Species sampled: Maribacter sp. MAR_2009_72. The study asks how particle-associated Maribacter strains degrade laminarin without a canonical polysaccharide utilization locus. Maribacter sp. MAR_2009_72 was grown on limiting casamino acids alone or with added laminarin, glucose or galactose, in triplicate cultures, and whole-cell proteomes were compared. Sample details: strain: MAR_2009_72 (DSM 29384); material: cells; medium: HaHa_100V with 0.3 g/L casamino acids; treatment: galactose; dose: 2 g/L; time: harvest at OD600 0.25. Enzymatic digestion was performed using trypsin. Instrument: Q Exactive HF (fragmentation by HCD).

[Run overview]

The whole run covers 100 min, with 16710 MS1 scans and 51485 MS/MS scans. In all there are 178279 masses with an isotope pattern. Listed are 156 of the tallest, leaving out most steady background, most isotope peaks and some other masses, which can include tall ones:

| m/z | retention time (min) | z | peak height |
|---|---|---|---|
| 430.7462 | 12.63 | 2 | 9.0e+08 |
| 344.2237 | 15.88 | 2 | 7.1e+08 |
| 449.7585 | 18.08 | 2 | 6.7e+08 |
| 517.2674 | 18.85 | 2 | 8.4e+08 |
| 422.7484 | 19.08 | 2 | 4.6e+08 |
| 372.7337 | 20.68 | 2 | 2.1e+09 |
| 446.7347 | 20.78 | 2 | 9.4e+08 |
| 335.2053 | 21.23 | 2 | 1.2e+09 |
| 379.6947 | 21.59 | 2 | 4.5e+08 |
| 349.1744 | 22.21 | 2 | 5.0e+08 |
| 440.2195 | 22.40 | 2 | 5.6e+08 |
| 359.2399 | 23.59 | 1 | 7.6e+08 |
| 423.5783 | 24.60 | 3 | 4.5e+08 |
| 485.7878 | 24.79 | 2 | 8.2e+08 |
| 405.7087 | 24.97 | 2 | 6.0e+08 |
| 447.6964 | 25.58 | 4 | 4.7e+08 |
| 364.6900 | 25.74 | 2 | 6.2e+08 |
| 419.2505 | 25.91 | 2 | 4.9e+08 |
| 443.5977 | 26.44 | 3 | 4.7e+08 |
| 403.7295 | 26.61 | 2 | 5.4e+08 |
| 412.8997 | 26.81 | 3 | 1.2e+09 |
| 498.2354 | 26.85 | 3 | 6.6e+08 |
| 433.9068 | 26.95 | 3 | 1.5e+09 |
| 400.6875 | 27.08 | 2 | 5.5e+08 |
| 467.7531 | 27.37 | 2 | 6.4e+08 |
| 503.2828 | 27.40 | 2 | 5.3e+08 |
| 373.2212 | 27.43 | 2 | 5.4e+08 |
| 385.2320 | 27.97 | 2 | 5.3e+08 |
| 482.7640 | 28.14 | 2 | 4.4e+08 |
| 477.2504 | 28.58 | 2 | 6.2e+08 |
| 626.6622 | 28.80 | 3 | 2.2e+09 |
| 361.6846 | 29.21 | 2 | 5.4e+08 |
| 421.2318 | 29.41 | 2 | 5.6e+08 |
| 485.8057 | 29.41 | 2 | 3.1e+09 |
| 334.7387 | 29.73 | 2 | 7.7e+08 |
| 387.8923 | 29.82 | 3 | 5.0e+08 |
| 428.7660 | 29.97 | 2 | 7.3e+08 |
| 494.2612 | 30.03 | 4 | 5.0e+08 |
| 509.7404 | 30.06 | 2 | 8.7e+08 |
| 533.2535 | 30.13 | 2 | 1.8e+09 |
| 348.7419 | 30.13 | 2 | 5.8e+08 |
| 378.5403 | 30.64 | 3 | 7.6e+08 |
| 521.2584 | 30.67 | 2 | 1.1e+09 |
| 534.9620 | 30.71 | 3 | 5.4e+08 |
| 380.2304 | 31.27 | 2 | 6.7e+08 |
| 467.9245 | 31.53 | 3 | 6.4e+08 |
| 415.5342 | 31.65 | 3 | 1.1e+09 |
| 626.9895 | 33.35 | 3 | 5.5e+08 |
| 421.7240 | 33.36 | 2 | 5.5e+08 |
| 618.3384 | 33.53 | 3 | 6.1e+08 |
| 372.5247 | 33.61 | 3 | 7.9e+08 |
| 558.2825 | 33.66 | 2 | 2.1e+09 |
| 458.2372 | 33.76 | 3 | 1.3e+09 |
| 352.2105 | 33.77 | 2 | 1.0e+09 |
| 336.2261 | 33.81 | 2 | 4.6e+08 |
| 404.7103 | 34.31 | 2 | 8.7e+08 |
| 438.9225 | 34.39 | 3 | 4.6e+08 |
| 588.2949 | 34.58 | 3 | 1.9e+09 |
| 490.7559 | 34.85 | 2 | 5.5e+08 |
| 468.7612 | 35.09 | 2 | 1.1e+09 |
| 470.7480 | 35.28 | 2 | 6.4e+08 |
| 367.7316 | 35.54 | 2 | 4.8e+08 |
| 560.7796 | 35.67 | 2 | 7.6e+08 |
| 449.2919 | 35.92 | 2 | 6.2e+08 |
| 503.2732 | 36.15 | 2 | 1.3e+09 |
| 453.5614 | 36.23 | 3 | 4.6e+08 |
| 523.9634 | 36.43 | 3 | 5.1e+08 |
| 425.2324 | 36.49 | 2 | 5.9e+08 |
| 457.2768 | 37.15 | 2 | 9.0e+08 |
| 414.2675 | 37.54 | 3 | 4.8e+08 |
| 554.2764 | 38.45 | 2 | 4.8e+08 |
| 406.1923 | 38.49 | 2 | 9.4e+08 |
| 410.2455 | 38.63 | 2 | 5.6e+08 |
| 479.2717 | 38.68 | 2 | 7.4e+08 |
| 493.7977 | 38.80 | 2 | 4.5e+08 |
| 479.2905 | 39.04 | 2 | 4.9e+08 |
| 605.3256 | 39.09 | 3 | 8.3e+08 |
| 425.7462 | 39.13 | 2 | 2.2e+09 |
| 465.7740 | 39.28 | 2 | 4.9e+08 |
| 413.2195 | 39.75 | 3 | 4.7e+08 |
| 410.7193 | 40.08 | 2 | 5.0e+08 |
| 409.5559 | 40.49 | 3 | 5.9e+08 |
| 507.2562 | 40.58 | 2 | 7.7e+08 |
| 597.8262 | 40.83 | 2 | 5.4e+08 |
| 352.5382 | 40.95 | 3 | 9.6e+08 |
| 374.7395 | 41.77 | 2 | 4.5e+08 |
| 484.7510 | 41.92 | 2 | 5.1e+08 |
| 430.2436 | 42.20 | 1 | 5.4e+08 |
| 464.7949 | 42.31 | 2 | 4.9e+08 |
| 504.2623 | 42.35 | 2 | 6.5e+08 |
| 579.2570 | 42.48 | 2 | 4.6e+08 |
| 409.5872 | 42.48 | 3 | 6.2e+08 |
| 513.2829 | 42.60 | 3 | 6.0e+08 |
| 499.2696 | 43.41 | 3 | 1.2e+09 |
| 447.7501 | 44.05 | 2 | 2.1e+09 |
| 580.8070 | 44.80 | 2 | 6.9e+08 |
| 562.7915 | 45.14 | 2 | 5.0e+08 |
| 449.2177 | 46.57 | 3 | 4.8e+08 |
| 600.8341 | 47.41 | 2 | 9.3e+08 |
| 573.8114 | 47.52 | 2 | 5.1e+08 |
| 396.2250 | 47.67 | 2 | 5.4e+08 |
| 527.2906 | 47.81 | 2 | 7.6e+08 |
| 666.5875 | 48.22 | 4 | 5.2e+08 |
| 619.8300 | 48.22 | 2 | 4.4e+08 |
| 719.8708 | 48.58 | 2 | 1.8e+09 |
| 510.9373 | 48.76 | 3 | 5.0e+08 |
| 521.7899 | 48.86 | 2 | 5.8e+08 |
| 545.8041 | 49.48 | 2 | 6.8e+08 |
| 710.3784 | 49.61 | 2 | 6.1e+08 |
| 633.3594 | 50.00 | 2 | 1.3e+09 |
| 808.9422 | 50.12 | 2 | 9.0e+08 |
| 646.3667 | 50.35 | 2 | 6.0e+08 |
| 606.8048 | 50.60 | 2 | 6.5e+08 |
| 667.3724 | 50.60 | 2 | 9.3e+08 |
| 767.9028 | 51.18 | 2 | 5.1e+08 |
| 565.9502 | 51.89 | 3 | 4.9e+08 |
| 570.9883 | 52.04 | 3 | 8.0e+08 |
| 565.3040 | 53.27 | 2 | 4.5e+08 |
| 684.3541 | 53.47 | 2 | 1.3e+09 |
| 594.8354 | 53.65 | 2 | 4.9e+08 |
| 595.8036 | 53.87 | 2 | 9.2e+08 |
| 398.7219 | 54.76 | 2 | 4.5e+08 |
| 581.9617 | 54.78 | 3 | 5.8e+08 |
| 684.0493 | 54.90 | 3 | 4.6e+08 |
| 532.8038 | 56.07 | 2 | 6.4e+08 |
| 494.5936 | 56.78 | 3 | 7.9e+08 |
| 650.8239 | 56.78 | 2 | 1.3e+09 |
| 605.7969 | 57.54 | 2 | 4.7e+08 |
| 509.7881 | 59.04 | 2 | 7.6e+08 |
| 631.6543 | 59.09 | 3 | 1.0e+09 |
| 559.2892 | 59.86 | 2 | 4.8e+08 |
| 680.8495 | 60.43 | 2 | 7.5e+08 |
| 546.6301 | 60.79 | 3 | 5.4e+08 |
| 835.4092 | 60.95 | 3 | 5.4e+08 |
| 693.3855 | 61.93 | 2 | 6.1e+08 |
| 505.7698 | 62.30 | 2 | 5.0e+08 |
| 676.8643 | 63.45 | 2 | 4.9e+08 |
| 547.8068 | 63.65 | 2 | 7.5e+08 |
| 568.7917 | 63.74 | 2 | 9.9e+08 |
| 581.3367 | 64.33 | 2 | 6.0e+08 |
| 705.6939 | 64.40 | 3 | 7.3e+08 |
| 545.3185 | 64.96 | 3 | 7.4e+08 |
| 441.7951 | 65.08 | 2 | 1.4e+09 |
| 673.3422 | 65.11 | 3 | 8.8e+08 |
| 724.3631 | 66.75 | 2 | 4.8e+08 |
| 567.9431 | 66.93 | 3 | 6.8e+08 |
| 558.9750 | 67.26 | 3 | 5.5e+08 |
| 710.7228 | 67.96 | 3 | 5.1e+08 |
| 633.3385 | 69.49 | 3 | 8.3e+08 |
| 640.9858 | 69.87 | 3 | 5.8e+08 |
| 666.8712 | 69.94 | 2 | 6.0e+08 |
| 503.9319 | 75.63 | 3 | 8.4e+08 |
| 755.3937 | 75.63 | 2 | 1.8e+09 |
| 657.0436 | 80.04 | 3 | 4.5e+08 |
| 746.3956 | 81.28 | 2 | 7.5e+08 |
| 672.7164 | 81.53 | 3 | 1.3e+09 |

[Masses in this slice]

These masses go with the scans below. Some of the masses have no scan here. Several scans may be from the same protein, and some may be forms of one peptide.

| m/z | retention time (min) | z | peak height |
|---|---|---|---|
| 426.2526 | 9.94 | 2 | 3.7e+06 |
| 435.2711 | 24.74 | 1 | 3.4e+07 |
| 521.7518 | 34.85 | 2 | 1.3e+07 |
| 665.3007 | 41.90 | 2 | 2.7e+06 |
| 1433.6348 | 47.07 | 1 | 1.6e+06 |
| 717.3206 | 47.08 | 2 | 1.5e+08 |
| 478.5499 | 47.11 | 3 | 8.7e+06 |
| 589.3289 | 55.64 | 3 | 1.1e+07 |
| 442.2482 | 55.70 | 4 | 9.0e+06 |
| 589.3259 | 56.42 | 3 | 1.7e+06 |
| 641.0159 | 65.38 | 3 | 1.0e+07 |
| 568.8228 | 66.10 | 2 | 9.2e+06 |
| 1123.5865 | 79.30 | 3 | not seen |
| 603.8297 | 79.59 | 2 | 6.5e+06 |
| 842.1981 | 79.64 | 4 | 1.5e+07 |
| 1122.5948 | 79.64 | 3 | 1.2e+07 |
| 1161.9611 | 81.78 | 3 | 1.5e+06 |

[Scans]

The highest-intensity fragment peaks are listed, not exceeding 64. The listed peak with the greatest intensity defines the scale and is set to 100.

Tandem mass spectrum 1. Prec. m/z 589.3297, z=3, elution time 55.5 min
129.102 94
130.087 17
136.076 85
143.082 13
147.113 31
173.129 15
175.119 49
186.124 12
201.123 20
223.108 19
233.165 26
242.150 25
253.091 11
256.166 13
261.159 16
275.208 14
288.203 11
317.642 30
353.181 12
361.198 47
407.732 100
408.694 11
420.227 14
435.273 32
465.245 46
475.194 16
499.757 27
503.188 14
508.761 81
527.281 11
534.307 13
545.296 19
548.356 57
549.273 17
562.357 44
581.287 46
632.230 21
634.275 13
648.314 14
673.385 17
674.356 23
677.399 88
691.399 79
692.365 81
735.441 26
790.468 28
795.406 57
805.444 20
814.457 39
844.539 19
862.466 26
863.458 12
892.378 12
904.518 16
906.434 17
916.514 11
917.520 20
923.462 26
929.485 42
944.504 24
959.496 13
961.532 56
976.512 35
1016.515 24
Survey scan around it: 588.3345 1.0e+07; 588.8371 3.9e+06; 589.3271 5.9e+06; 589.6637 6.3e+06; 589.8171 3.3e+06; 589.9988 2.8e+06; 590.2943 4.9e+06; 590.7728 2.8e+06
Labelled peaks: 147.113 (y1), 275.208 (y2), 562.357 (y5), 691.399 (y6), 790.468 (y7), 904.518 (y8), 961.532 (y9), 545.296 (b5), 692.365 (b6), 805.444 (b7), 862.466 (b8), 976.512 (b9), 129.102 (y1-H2O), 130.087 (y1-NH3), 673.385 (y6-H2O), 944.504 (y9-NH3), 527.281 (b5-H2O), 674.356 (b6-H2O)
Proposed peptide: KSLESFLGNVESSLKK
How sure: 99%

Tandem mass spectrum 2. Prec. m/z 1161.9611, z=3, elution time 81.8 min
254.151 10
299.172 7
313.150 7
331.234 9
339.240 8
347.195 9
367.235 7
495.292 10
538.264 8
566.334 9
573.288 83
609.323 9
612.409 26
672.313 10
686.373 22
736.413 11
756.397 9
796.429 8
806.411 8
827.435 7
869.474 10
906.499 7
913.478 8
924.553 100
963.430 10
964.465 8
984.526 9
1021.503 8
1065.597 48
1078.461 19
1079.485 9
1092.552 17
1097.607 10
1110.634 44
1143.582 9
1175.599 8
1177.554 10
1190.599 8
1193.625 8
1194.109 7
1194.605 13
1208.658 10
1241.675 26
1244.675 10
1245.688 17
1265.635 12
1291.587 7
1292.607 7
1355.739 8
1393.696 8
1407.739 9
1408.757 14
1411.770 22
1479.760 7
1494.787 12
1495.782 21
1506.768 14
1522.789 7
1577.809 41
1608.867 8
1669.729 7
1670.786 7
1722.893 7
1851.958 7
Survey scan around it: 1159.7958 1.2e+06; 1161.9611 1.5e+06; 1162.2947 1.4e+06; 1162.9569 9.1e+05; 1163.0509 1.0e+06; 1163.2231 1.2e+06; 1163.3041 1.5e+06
Labelled peaks: 331.234 (y3), 612.409 (y6), 924.553 (y9), 1110.634 (y10), 1241.675 (y11), 1411.770 (y13), 1021.503 (b9), 1092.552 (b10), 1393.696 (b13), 1506.768 (b14), 1577.809 (b15), 1065.597 (y21-NH3++), 538.264 (b10-NH3++), 254.151 (internal PVG), 299.172 (internal GLQ), 313.150 (internal PNT), 367.235 (internal PVGL), 495.292 (internal PVGLQ)
Proposed peptide: TKVLGMEFDAPFGIAPVGLQGLMWPNTPAILAK isolated at M+1
How sure: 90%

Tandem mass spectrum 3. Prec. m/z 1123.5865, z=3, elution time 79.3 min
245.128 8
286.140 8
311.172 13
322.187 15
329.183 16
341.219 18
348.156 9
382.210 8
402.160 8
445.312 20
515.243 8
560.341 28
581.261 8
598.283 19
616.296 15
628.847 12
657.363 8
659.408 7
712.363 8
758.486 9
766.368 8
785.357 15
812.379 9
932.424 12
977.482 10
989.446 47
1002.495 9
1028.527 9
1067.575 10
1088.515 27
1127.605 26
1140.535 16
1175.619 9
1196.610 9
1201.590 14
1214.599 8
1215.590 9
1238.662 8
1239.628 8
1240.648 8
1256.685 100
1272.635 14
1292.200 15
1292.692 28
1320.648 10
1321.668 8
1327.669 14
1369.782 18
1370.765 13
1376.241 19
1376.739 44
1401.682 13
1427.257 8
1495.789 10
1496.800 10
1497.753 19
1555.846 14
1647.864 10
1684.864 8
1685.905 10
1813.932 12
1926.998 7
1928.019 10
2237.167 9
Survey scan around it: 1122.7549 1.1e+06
Labelled peaks: 445.312 (y4), 560.341 (y5), 659.408 (y6), 758.486 (y7), 1256.685 (y12), 628.847 (y12++), 1369.782 (y13), 1555.846 (y14), 1684.864 (y15), 1813.932 (y16), 1926.998 (y17), 1292.200 (y23++), 1376.241 (y25++), 329.183 (b3), 515.243 (b5), 616.296 (b6), 1327.669 (b13), 1238.662 (y12-H2O), 311.172 (b3-H2O), 382.210 (b4-H2O), 598.283 (b6-H2O), 766.368 (b8-H2O), 286.140 (internal VN[+0.9840]A), 348.156 (internal PYS), 402.160 (internal NTAD), 657.363 (internal PYSPVL), 1292.692 (y23++ iso1), 1376.739 (y25++ iso1)
Proposed peptide: INTADTPAPYSPVLLEEWLPNATDVVN[+0.9840]AVKK isolated at M+2
How sure: 90%

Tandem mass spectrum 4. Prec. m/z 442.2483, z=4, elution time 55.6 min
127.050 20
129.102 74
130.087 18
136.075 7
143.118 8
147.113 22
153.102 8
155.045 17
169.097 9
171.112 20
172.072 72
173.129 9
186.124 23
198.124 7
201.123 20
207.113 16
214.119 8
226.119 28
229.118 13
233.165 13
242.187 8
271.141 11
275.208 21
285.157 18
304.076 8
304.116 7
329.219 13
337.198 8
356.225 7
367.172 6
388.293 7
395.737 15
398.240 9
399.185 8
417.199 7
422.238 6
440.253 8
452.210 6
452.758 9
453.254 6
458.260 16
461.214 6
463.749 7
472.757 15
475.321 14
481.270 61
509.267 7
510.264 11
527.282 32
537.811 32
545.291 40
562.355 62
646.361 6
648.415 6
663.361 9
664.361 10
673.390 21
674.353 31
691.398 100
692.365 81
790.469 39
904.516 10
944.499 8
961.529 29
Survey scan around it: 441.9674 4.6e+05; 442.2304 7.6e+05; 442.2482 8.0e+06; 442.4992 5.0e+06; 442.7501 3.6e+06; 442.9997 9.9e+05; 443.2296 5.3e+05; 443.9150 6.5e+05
The same neutral mass as scan 1, at another charge and at about the same time. Shared peaks include scan 1's b6, y1, y2, y5, y6, y7, y8 and y9.
Labelled peaks: 147.113 (y1), 275.208 (y2), 388.293 (y3), 475.321 (y4), 562.355 (y5), 691.398 (y6), 790.469 (y7), 395.737 (y7++), 904.516 (y8), 452.758 (y8++), 961.529 (y9), 481.270 (y9++), 537.811 (y10++), 329.219 (b3), 458.260 (b4), 545.291 (b5), 692.365 (b6), 129.102 (y1-H2O), 130.087 (y1-NH3), 673.390 (y6-H2O), 337.198 (y6-H2O++), 944.499 (y9-NH3), 472.757 (y9-NH3++), 198.124 (b2-H2O), 440.253 (b4-H2O), 527.282 (b5-H2O), 674.353 (b6-H2O), 664.361 (a6), 143.118 (internal LG-CO), 171.112 (internal LG), 172.072 (internal GN), 173.129 (internal SL-CO), 186.124 (internal NV-CO), 201.123 (internal SL), 214.119 (internal NV), 229.118 (internal VE), 242.187 (internal LK), 271.141 (internal GNV), 285.157 (internal LGN), 304.116 (internal ESS), 417.199 (internal SLES)
Proposed peptide: KSLESFLGNVESSLKK
How sure: 99%

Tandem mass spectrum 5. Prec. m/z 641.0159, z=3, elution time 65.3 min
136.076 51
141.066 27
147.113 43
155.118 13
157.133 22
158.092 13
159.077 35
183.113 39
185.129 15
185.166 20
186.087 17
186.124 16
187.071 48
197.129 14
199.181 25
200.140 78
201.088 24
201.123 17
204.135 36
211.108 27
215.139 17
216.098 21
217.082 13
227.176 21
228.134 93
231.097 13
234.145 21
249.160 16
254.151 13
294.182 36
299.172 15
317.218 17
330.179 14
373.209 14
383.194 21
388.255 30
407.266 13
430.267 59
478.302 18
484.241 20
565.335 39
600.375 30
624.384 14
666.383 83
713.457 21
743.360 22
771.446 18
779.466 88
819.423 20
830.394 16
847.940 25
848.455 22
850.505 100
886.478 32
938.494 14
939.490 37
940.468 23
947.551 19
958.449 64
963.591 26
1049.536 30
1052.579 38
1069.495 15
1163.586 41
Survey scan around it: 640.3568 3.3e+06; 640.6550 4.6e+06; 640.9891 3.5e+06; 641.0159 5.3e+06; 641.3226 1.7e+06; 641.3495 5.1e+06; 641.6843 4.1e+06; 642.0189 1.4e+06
Labelled peaks: 147.113 (y1), 294.182 (y2), 407.266 (y3), 204.135 (y3++), 478.302 (y4), 565.335 (y5), 666.383 (y6), 779.466 (y7), 850.505 (y8), 963.591 (y9), 187.071 (b2), 743.360 (b7), 830.394 (b8), 958.449 (b9), 159.077 (a2), 373.209 (internal ALTS)
Proposed peptide: GEEGKELSQLALTSAIFK
How sure: 99%

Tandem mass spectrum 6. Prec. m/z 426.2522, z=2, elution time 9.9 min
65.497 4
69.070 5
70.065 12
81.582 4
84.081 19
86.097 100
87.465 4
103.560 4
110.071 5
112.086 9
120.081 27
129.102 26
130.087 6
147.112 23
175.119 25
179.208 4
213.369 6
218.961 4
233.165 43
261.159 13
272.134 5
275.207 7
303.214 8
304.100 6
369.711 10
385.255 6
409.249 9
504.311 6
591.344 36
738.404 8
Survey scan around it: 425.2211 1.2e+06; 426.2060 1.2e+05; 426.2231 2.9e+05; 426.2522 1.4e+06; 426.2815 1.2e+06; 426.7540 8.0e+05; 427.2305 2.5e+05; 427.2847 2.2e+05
Labelled peaks: 147.112 (y1), 275.207 (y2), 504.311 (y4), 591.344 (y5), 738.404 (y6), 369.711 (y6++), 261.159 (b2), 129.102 (y1-H2O), 130.087 (y1-NH3), 385.255 (y3-H2O), 233.165 (a2), 84.081 (immonium K-NH3), 86.097 (immonium L/I), 120.081 (immonium F)
Proposed peptide: IFSTQKK
How sure: 90%

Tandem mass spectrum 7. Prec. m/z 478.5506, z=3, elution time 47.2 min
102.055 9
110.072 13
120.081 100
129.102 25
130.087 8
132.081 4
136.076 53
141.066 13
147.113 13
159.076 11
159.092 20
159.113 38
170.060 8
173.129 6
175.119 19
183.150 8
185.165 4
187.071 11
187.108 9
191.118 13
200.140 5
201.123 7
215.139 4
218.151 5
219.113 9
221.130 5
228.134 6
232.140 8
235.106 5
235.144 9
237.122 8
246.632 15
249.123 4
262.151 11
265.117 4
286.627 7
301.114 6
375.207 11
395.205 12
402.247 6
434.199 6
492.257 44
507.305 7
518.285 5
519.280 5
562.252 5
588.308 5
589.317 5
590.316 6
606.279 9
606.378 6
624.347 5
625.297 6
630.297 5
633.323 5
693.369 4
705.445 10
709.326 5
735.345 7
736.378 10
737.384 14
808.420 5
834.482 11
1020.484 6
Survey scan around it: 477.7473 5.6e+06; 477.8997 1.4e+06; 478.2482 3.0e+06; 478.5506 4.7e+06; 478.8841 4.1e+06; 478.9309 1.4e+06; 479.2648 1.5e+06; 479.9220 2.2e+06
Labelled peaks: 175.119 (y1), 232.140 (y2), 395.205 (y3), 492.257 (y4), 246.632 (y4++), 735.345 (y6), 187.071 (b2), 159.076 (a2), 102.055 (immonium E), 120.081 (immonium F), 136.076 (immonium Y)
Proposed peptide: ADFTTYENPYGR
How sure: 99%

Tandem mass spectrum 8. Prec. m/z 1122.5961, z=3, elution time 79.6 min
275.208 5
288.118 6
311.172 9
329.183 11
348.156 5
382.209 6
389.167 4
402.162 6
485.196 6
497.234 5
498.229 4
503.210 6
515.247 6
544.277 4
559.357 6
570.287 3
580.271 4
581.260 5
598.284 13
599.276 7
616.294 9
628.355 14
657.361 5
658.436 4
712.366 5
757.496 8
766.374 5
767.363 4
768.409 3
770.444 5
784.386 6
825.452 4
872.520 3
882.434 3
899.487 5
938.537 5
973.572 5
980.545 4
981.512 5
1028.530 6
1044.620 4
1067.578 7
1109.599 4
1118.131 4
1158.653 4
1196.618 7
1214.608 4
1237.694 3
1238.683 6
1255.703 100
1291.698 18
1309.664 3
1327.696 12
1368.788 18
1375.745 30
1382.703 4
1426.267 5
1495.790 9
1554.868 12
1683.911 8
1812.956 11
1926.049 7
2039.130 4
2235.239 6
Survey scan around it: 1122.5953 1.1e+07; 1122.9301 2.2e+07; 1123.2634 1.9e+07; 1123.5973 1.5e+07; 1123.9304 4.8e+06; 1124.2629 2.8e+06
Labelled peaks: 275.208 (y2), 559.357 (y5), 757.496 (y7), 872.520 (y8), 973.572 (y9), 1158.653 (y11), 1255.703 (y12), 628.355 (y12++), 1368.788 (y13), 1554.868 (y14), 1683.911 (y15), 1812.956 (y16), 1926.049 (y17), 2039.130 (y18), 2235.239 (y20), 1118.131 (y20++), 1291.698 (y23++), 1375.745 (y25++), 1426.267 (y26++), 329.183 (b3), 515.247 (b5), 616.294 (b6), 784.386 (b8), 1237.694 (y12-H2O), 1238.683 (y12-NH3), 311.172 (b3-H2O), 382.209 (b4-H2O), 497.234 (b5-H2O), 598.284 (b6-H2O), 599.276 (b6-NH3), 766.374 (b8-H2O), 767.363 (b8-NH3), 288.118 (internal TAD), 348.156 (internal PYS), 389.167 (internal TADT), 402.162 (internal NTAD), 544.277 (internal PYSPV), 657.361 (internal PYSPVL)
Proposed peptide: INTADTPAPYSPVLLEEWLPNATDVVNAVKK
How sure: 99%

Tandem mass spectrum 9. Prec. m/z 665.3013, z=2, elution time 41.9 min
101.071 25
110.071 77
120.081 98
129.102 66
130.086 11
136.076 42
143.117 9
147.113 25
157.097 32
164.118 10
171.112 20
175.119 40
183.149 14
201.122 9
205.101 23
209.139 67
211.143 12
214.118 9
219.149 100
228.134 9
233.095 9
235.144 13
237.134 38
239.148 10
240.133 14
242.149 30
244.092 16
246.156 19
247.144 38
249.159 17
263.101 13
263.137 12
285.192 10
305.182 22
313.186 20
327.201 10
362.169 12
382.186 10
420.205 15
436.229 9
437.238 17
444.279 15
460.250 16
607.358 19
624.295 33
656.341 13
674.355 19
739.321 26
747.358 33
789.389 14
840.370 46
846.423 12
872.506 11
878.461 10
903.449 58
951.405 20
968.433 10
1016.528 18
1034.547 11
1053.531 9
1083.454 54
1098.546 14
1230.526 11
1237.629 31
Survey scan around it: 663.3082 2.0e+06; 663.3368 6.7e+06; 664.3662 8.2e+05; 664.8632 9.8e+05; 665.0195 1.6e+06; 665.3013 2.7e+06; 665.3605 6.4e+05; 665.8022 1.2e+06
Labelled peaks: 147.113 (y1), 305.182 (y3), 420.205 (y4), 624.295 (y6), 739.321 (y7), 840.370 (y8), 968.433 (y9), 1083.454 (y10), 1230.526 (y11), 247.144 (b2), 362.169 (b3), 129.102 (y1-H2O), 130.086 (y1-NH3), 201.122 (y2-NH3), 951.405 (y9-NH3), 219.149 (a2), 101.071 (immonium Q), 120.081 (immonium F)
Proposed peptide: VFDQTDGFDSAK
How sure: 99%

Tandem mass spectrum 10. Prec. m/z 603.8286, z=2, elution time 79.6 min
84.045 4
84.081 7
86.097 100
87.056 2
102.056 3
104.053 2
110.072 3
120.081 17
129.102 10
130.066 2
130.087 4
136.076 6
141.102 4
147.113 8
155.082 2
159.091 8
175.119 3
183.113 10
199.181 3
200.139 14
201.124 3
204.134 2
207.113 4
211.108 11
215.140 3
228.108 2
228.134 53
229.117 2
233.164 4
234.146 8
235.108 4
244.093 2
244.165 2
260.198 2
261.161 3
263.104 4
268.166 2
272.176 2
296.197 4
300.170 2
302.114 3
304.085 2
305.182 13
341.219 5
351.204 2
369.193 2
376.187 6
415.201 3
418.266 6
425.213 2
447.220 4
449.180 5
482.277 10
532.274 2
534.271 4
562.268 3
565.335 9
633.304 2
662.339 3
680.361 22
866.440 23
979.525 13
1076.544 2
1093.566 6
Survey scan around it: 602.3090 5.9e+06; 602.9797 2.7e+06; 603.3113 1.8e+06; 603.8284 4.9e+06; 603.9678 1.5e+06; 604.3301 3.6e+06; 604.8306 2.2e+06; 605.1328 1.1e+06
Labelled peaks: 147.113 (y1), 234.146 (y2), 305.182 (y3), 418.266 (y4), 565.335 (y5), 680.361 (y6), 866.440 (y7), 979.525 (y8), 1093.566 (y9), 228.134 (b2), 341.219 (b3), 129.102 (y1-H2O), 130.087 (y1-NH3), 425.213 (y7-NH3++), 1076.544 (y9-NH3), 211.108 (b2-NH3), 200.139 (a2), 233.164 (internal FI-CO), 235.108 (internal DF-CO), 261.161 (internal FI), 263.104 (internal DF), 272.176 (internal LW-CO), 300.170 (internal LW), 302.114 (internal WD), 376.187 (internal DFI), 415.201 (internal LWD), 449.180 (internal WDF), 562.268 (internal LWDF), 84.081 (immonium K-NH3), 86.097 (immonium L/I), 87.056 (immonium N), 120.081 (immonium F), 159.091 (immonium W)
Proposed peptide: INLWDFIASK
How sure: 99%

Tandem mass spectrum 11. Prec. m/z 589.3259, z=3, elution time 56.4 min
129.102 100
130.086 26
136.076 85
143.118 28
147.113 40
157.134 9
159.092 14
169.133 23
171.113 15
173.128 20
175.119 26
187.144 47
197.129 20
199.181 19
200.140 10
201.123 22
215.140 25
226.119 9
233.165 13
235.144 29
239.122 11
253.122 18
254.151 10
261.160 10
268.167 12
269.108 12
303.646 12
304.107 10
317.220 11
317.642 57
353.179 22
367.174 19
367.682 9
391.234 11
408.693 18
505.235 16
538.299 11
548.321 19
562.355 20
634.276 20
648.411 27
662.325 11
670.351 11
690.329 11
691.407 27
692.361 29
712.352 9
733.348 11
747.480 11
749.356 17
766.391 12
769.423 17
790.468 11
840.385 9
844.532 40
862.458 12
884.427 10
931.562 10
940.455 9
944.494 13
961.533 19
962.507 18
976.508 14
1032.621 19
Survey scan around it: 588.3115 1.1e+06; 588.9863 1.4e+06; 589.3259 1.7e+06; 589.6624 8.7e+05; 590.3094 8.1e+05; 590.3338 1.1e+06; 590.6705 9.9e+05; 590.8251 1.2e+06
The same neutral mass as scan 4, at another charge. Recurring here: scan 4's b6, y1, y5, y6, y7 and y9.
Labelled peaks: 147.113 (y1), 562.355 (y5), 691.407 (y6), 790.468 (y7), 961.533 (y9), 692.361 (b6), 862.458 (b8), 976.508 (b9), 538.299 (b10++), 129.102 (y1-H2O), 130.086 (y1-NH3), 944.494 (y9-NH3)
Proposed peptide: KSLESFLGNVESSLKK
How sure: 90%
Probable second peptide in the scan: HMVHEVTSPVAFLGIK, 3+, precursor 588.99. Ions: 269.108 (b2), 317.220 (y3), 505.235 (b4), 634.276 (b5), 648.411 (y6), 733.348 (b6), 747.480 (y7), 844.532 (y8), 931.562 (y9)

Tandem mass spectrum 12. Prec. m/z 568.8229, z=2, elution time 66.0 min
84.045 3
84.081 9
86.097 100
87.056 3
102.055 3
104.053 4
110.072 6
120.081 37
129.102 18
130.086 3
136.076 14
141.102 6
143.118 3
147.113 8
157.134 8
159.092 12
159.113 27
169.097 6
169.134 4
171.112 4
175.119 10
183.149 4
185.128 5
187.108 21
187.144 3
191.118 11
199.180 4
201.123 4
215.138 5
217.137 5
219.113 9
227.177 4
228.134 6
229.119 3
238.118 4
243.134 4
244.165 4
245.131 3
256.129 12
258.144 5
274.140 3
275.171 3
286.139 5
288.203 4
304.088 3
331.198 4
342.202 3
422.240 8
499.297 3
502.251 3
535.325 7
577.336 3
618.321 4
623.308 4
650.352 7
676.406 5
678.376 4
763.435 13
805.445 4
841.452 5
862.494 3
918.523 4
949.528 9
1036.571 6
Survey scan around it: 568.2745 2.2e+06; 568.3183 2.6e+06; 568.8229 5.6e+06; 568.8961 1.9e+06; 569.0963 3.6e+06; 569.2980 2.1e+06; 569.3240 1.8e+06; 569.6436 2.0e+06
Labelled peaks: 147.113 (y1), 244.165 (y2), 331.198 (y3), 577.336 (y5), 676.406 (y6), 805.445 (y7), 918.523 (y8), 219.113 (b2), 129.102 (y1-H2O), 130.086 (y1-NH3), 191.118 (a2), 342.202 (internal LEV), 84.045 (immonium E-H2O), 84.081 (immonium K-NH3), 86.097 (immonium L/I), 102.055 (immonium E), 120.081 (immonium F)
Proposed peptide: FALEVVFSPK
How sure: 95%
Probable second peptide in the scan: VSSVLDIFQK, 2+, precursor 568.32. Ions: 187.108 (b2), 274.140 (b3), 275.171 (y2), 422.240 (y3), 535.325 (y4), 650.352 (y5), 763.435 (y6), 1036.571 (y9)

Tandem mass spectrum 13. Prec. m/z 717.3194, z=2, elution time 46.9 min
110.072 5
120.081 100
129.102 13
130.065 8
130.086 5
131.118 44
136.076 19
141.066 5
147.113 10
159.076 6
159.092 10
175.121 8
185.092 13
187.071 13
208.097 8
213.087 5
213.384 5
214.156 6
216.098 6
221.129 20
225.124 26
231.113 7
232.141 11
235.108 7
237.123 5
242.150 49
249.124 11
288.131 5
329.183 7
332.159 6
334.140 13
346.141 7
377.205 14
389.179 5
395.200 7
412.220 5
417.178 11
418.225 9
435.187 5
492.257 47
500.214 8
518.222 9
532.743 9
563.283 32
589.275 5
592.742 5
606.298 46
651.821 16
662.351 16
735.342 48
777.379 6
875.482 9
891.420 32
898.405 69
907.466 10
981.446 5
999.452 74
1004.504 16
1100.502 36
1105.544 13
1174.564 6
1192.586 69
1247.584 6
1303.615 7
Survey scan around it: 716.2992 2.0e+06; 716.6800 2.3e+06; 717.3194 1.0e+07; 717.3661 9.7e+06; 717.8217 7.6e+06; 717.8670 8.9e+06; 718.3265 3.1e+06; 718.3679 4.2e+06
Same neutral mass as scan 7, at another charge and at about the same time. Shared peaks include scan 7's b2, y1, y2, y3, y4 and y6.
Labelled peaks: 175.121 (y1), 232.141 (y2), 395.200 (y3), 492.257 (y4), 606.298 (y5), 735.342 (y6), 898.405 (y7), 999.452 (y8), 1100.502 (y9), 187.071 (b2), 334.140 (b3), 435.187 (b4), 589.275 (y5-NH3), 981.446 (y8-H2O), 417.178 (b4-H2O), 518.222 (b5-H2O), 159.076 (a2), 221.129 (internal FT-CO), 231.113 (internal FT-H2O), 249.124 (internal FT), 120.081 (immonium F), 136.076 (immonium Y)
Proposed peptide: ADFTTYENPYGR
How sure: 99%
Probable second peptide in the scan: IQSTINDVWTEK, 2+, precursor 717.37. Ions: 147.113 (y1), 242.150 (b2), 329.183 (b3), 377.205 (y3), 563.283 (y4), 662.351 (y5), 777.379 (y6), 891.420 (y7), 1004.504 (y8), 1192.586 (y10)

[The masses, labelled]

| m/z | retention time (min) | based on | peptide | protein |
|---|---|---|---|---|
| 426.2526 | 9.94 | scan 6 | IFSTQKK | - |
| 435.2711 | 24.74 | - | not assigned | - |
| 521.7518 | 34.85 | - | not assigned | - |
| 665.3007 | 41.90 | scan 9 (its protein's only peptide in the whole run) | VFDQTDGFDSAK | Membrane protein YfhO (A0A1H4QPV8) (rests on one peptide) |
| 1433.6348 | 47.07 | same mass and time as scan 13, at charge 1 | ADFTTYENPYGR | - |
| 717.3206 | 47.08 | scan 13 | ADFTTYENPYGR | - |
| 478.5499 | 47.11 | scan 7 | ADFTTYENPYGR | - |
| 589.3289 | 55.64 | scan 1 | KSLESFLGNVESSLKK | - |
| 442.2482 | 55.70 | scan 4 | KSLESFLGNVESSLKK | - |
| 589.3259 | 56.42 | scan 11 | KSLESFLGNVESSLKK | - |
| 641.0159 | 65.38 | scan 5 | GEEGKELSQLALTSAIFK | - |
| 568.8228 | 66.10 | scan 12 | FALEVVFSPK | - |
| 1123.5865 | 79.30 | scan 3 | INTADTPAPYSPVLLEEWLPNATDVVN[+0.9840]AVKK isolated at M+2 | - |
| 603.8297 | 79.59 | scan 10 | INLWDFIASK | - |
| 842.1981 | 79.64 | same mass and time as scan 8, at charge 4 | INTADTPAPYSPVLLEEWLPNATDVVNAVKK | - |
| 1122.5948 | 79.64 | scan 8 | INTADTPAPYSPVLLEEWLPNATDVVNAVKK | - |
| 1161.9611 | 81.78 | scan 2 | TKVLGMEFDAPFGIAPVGLQGLMWPNTPAILAK isolated at M+1 | - |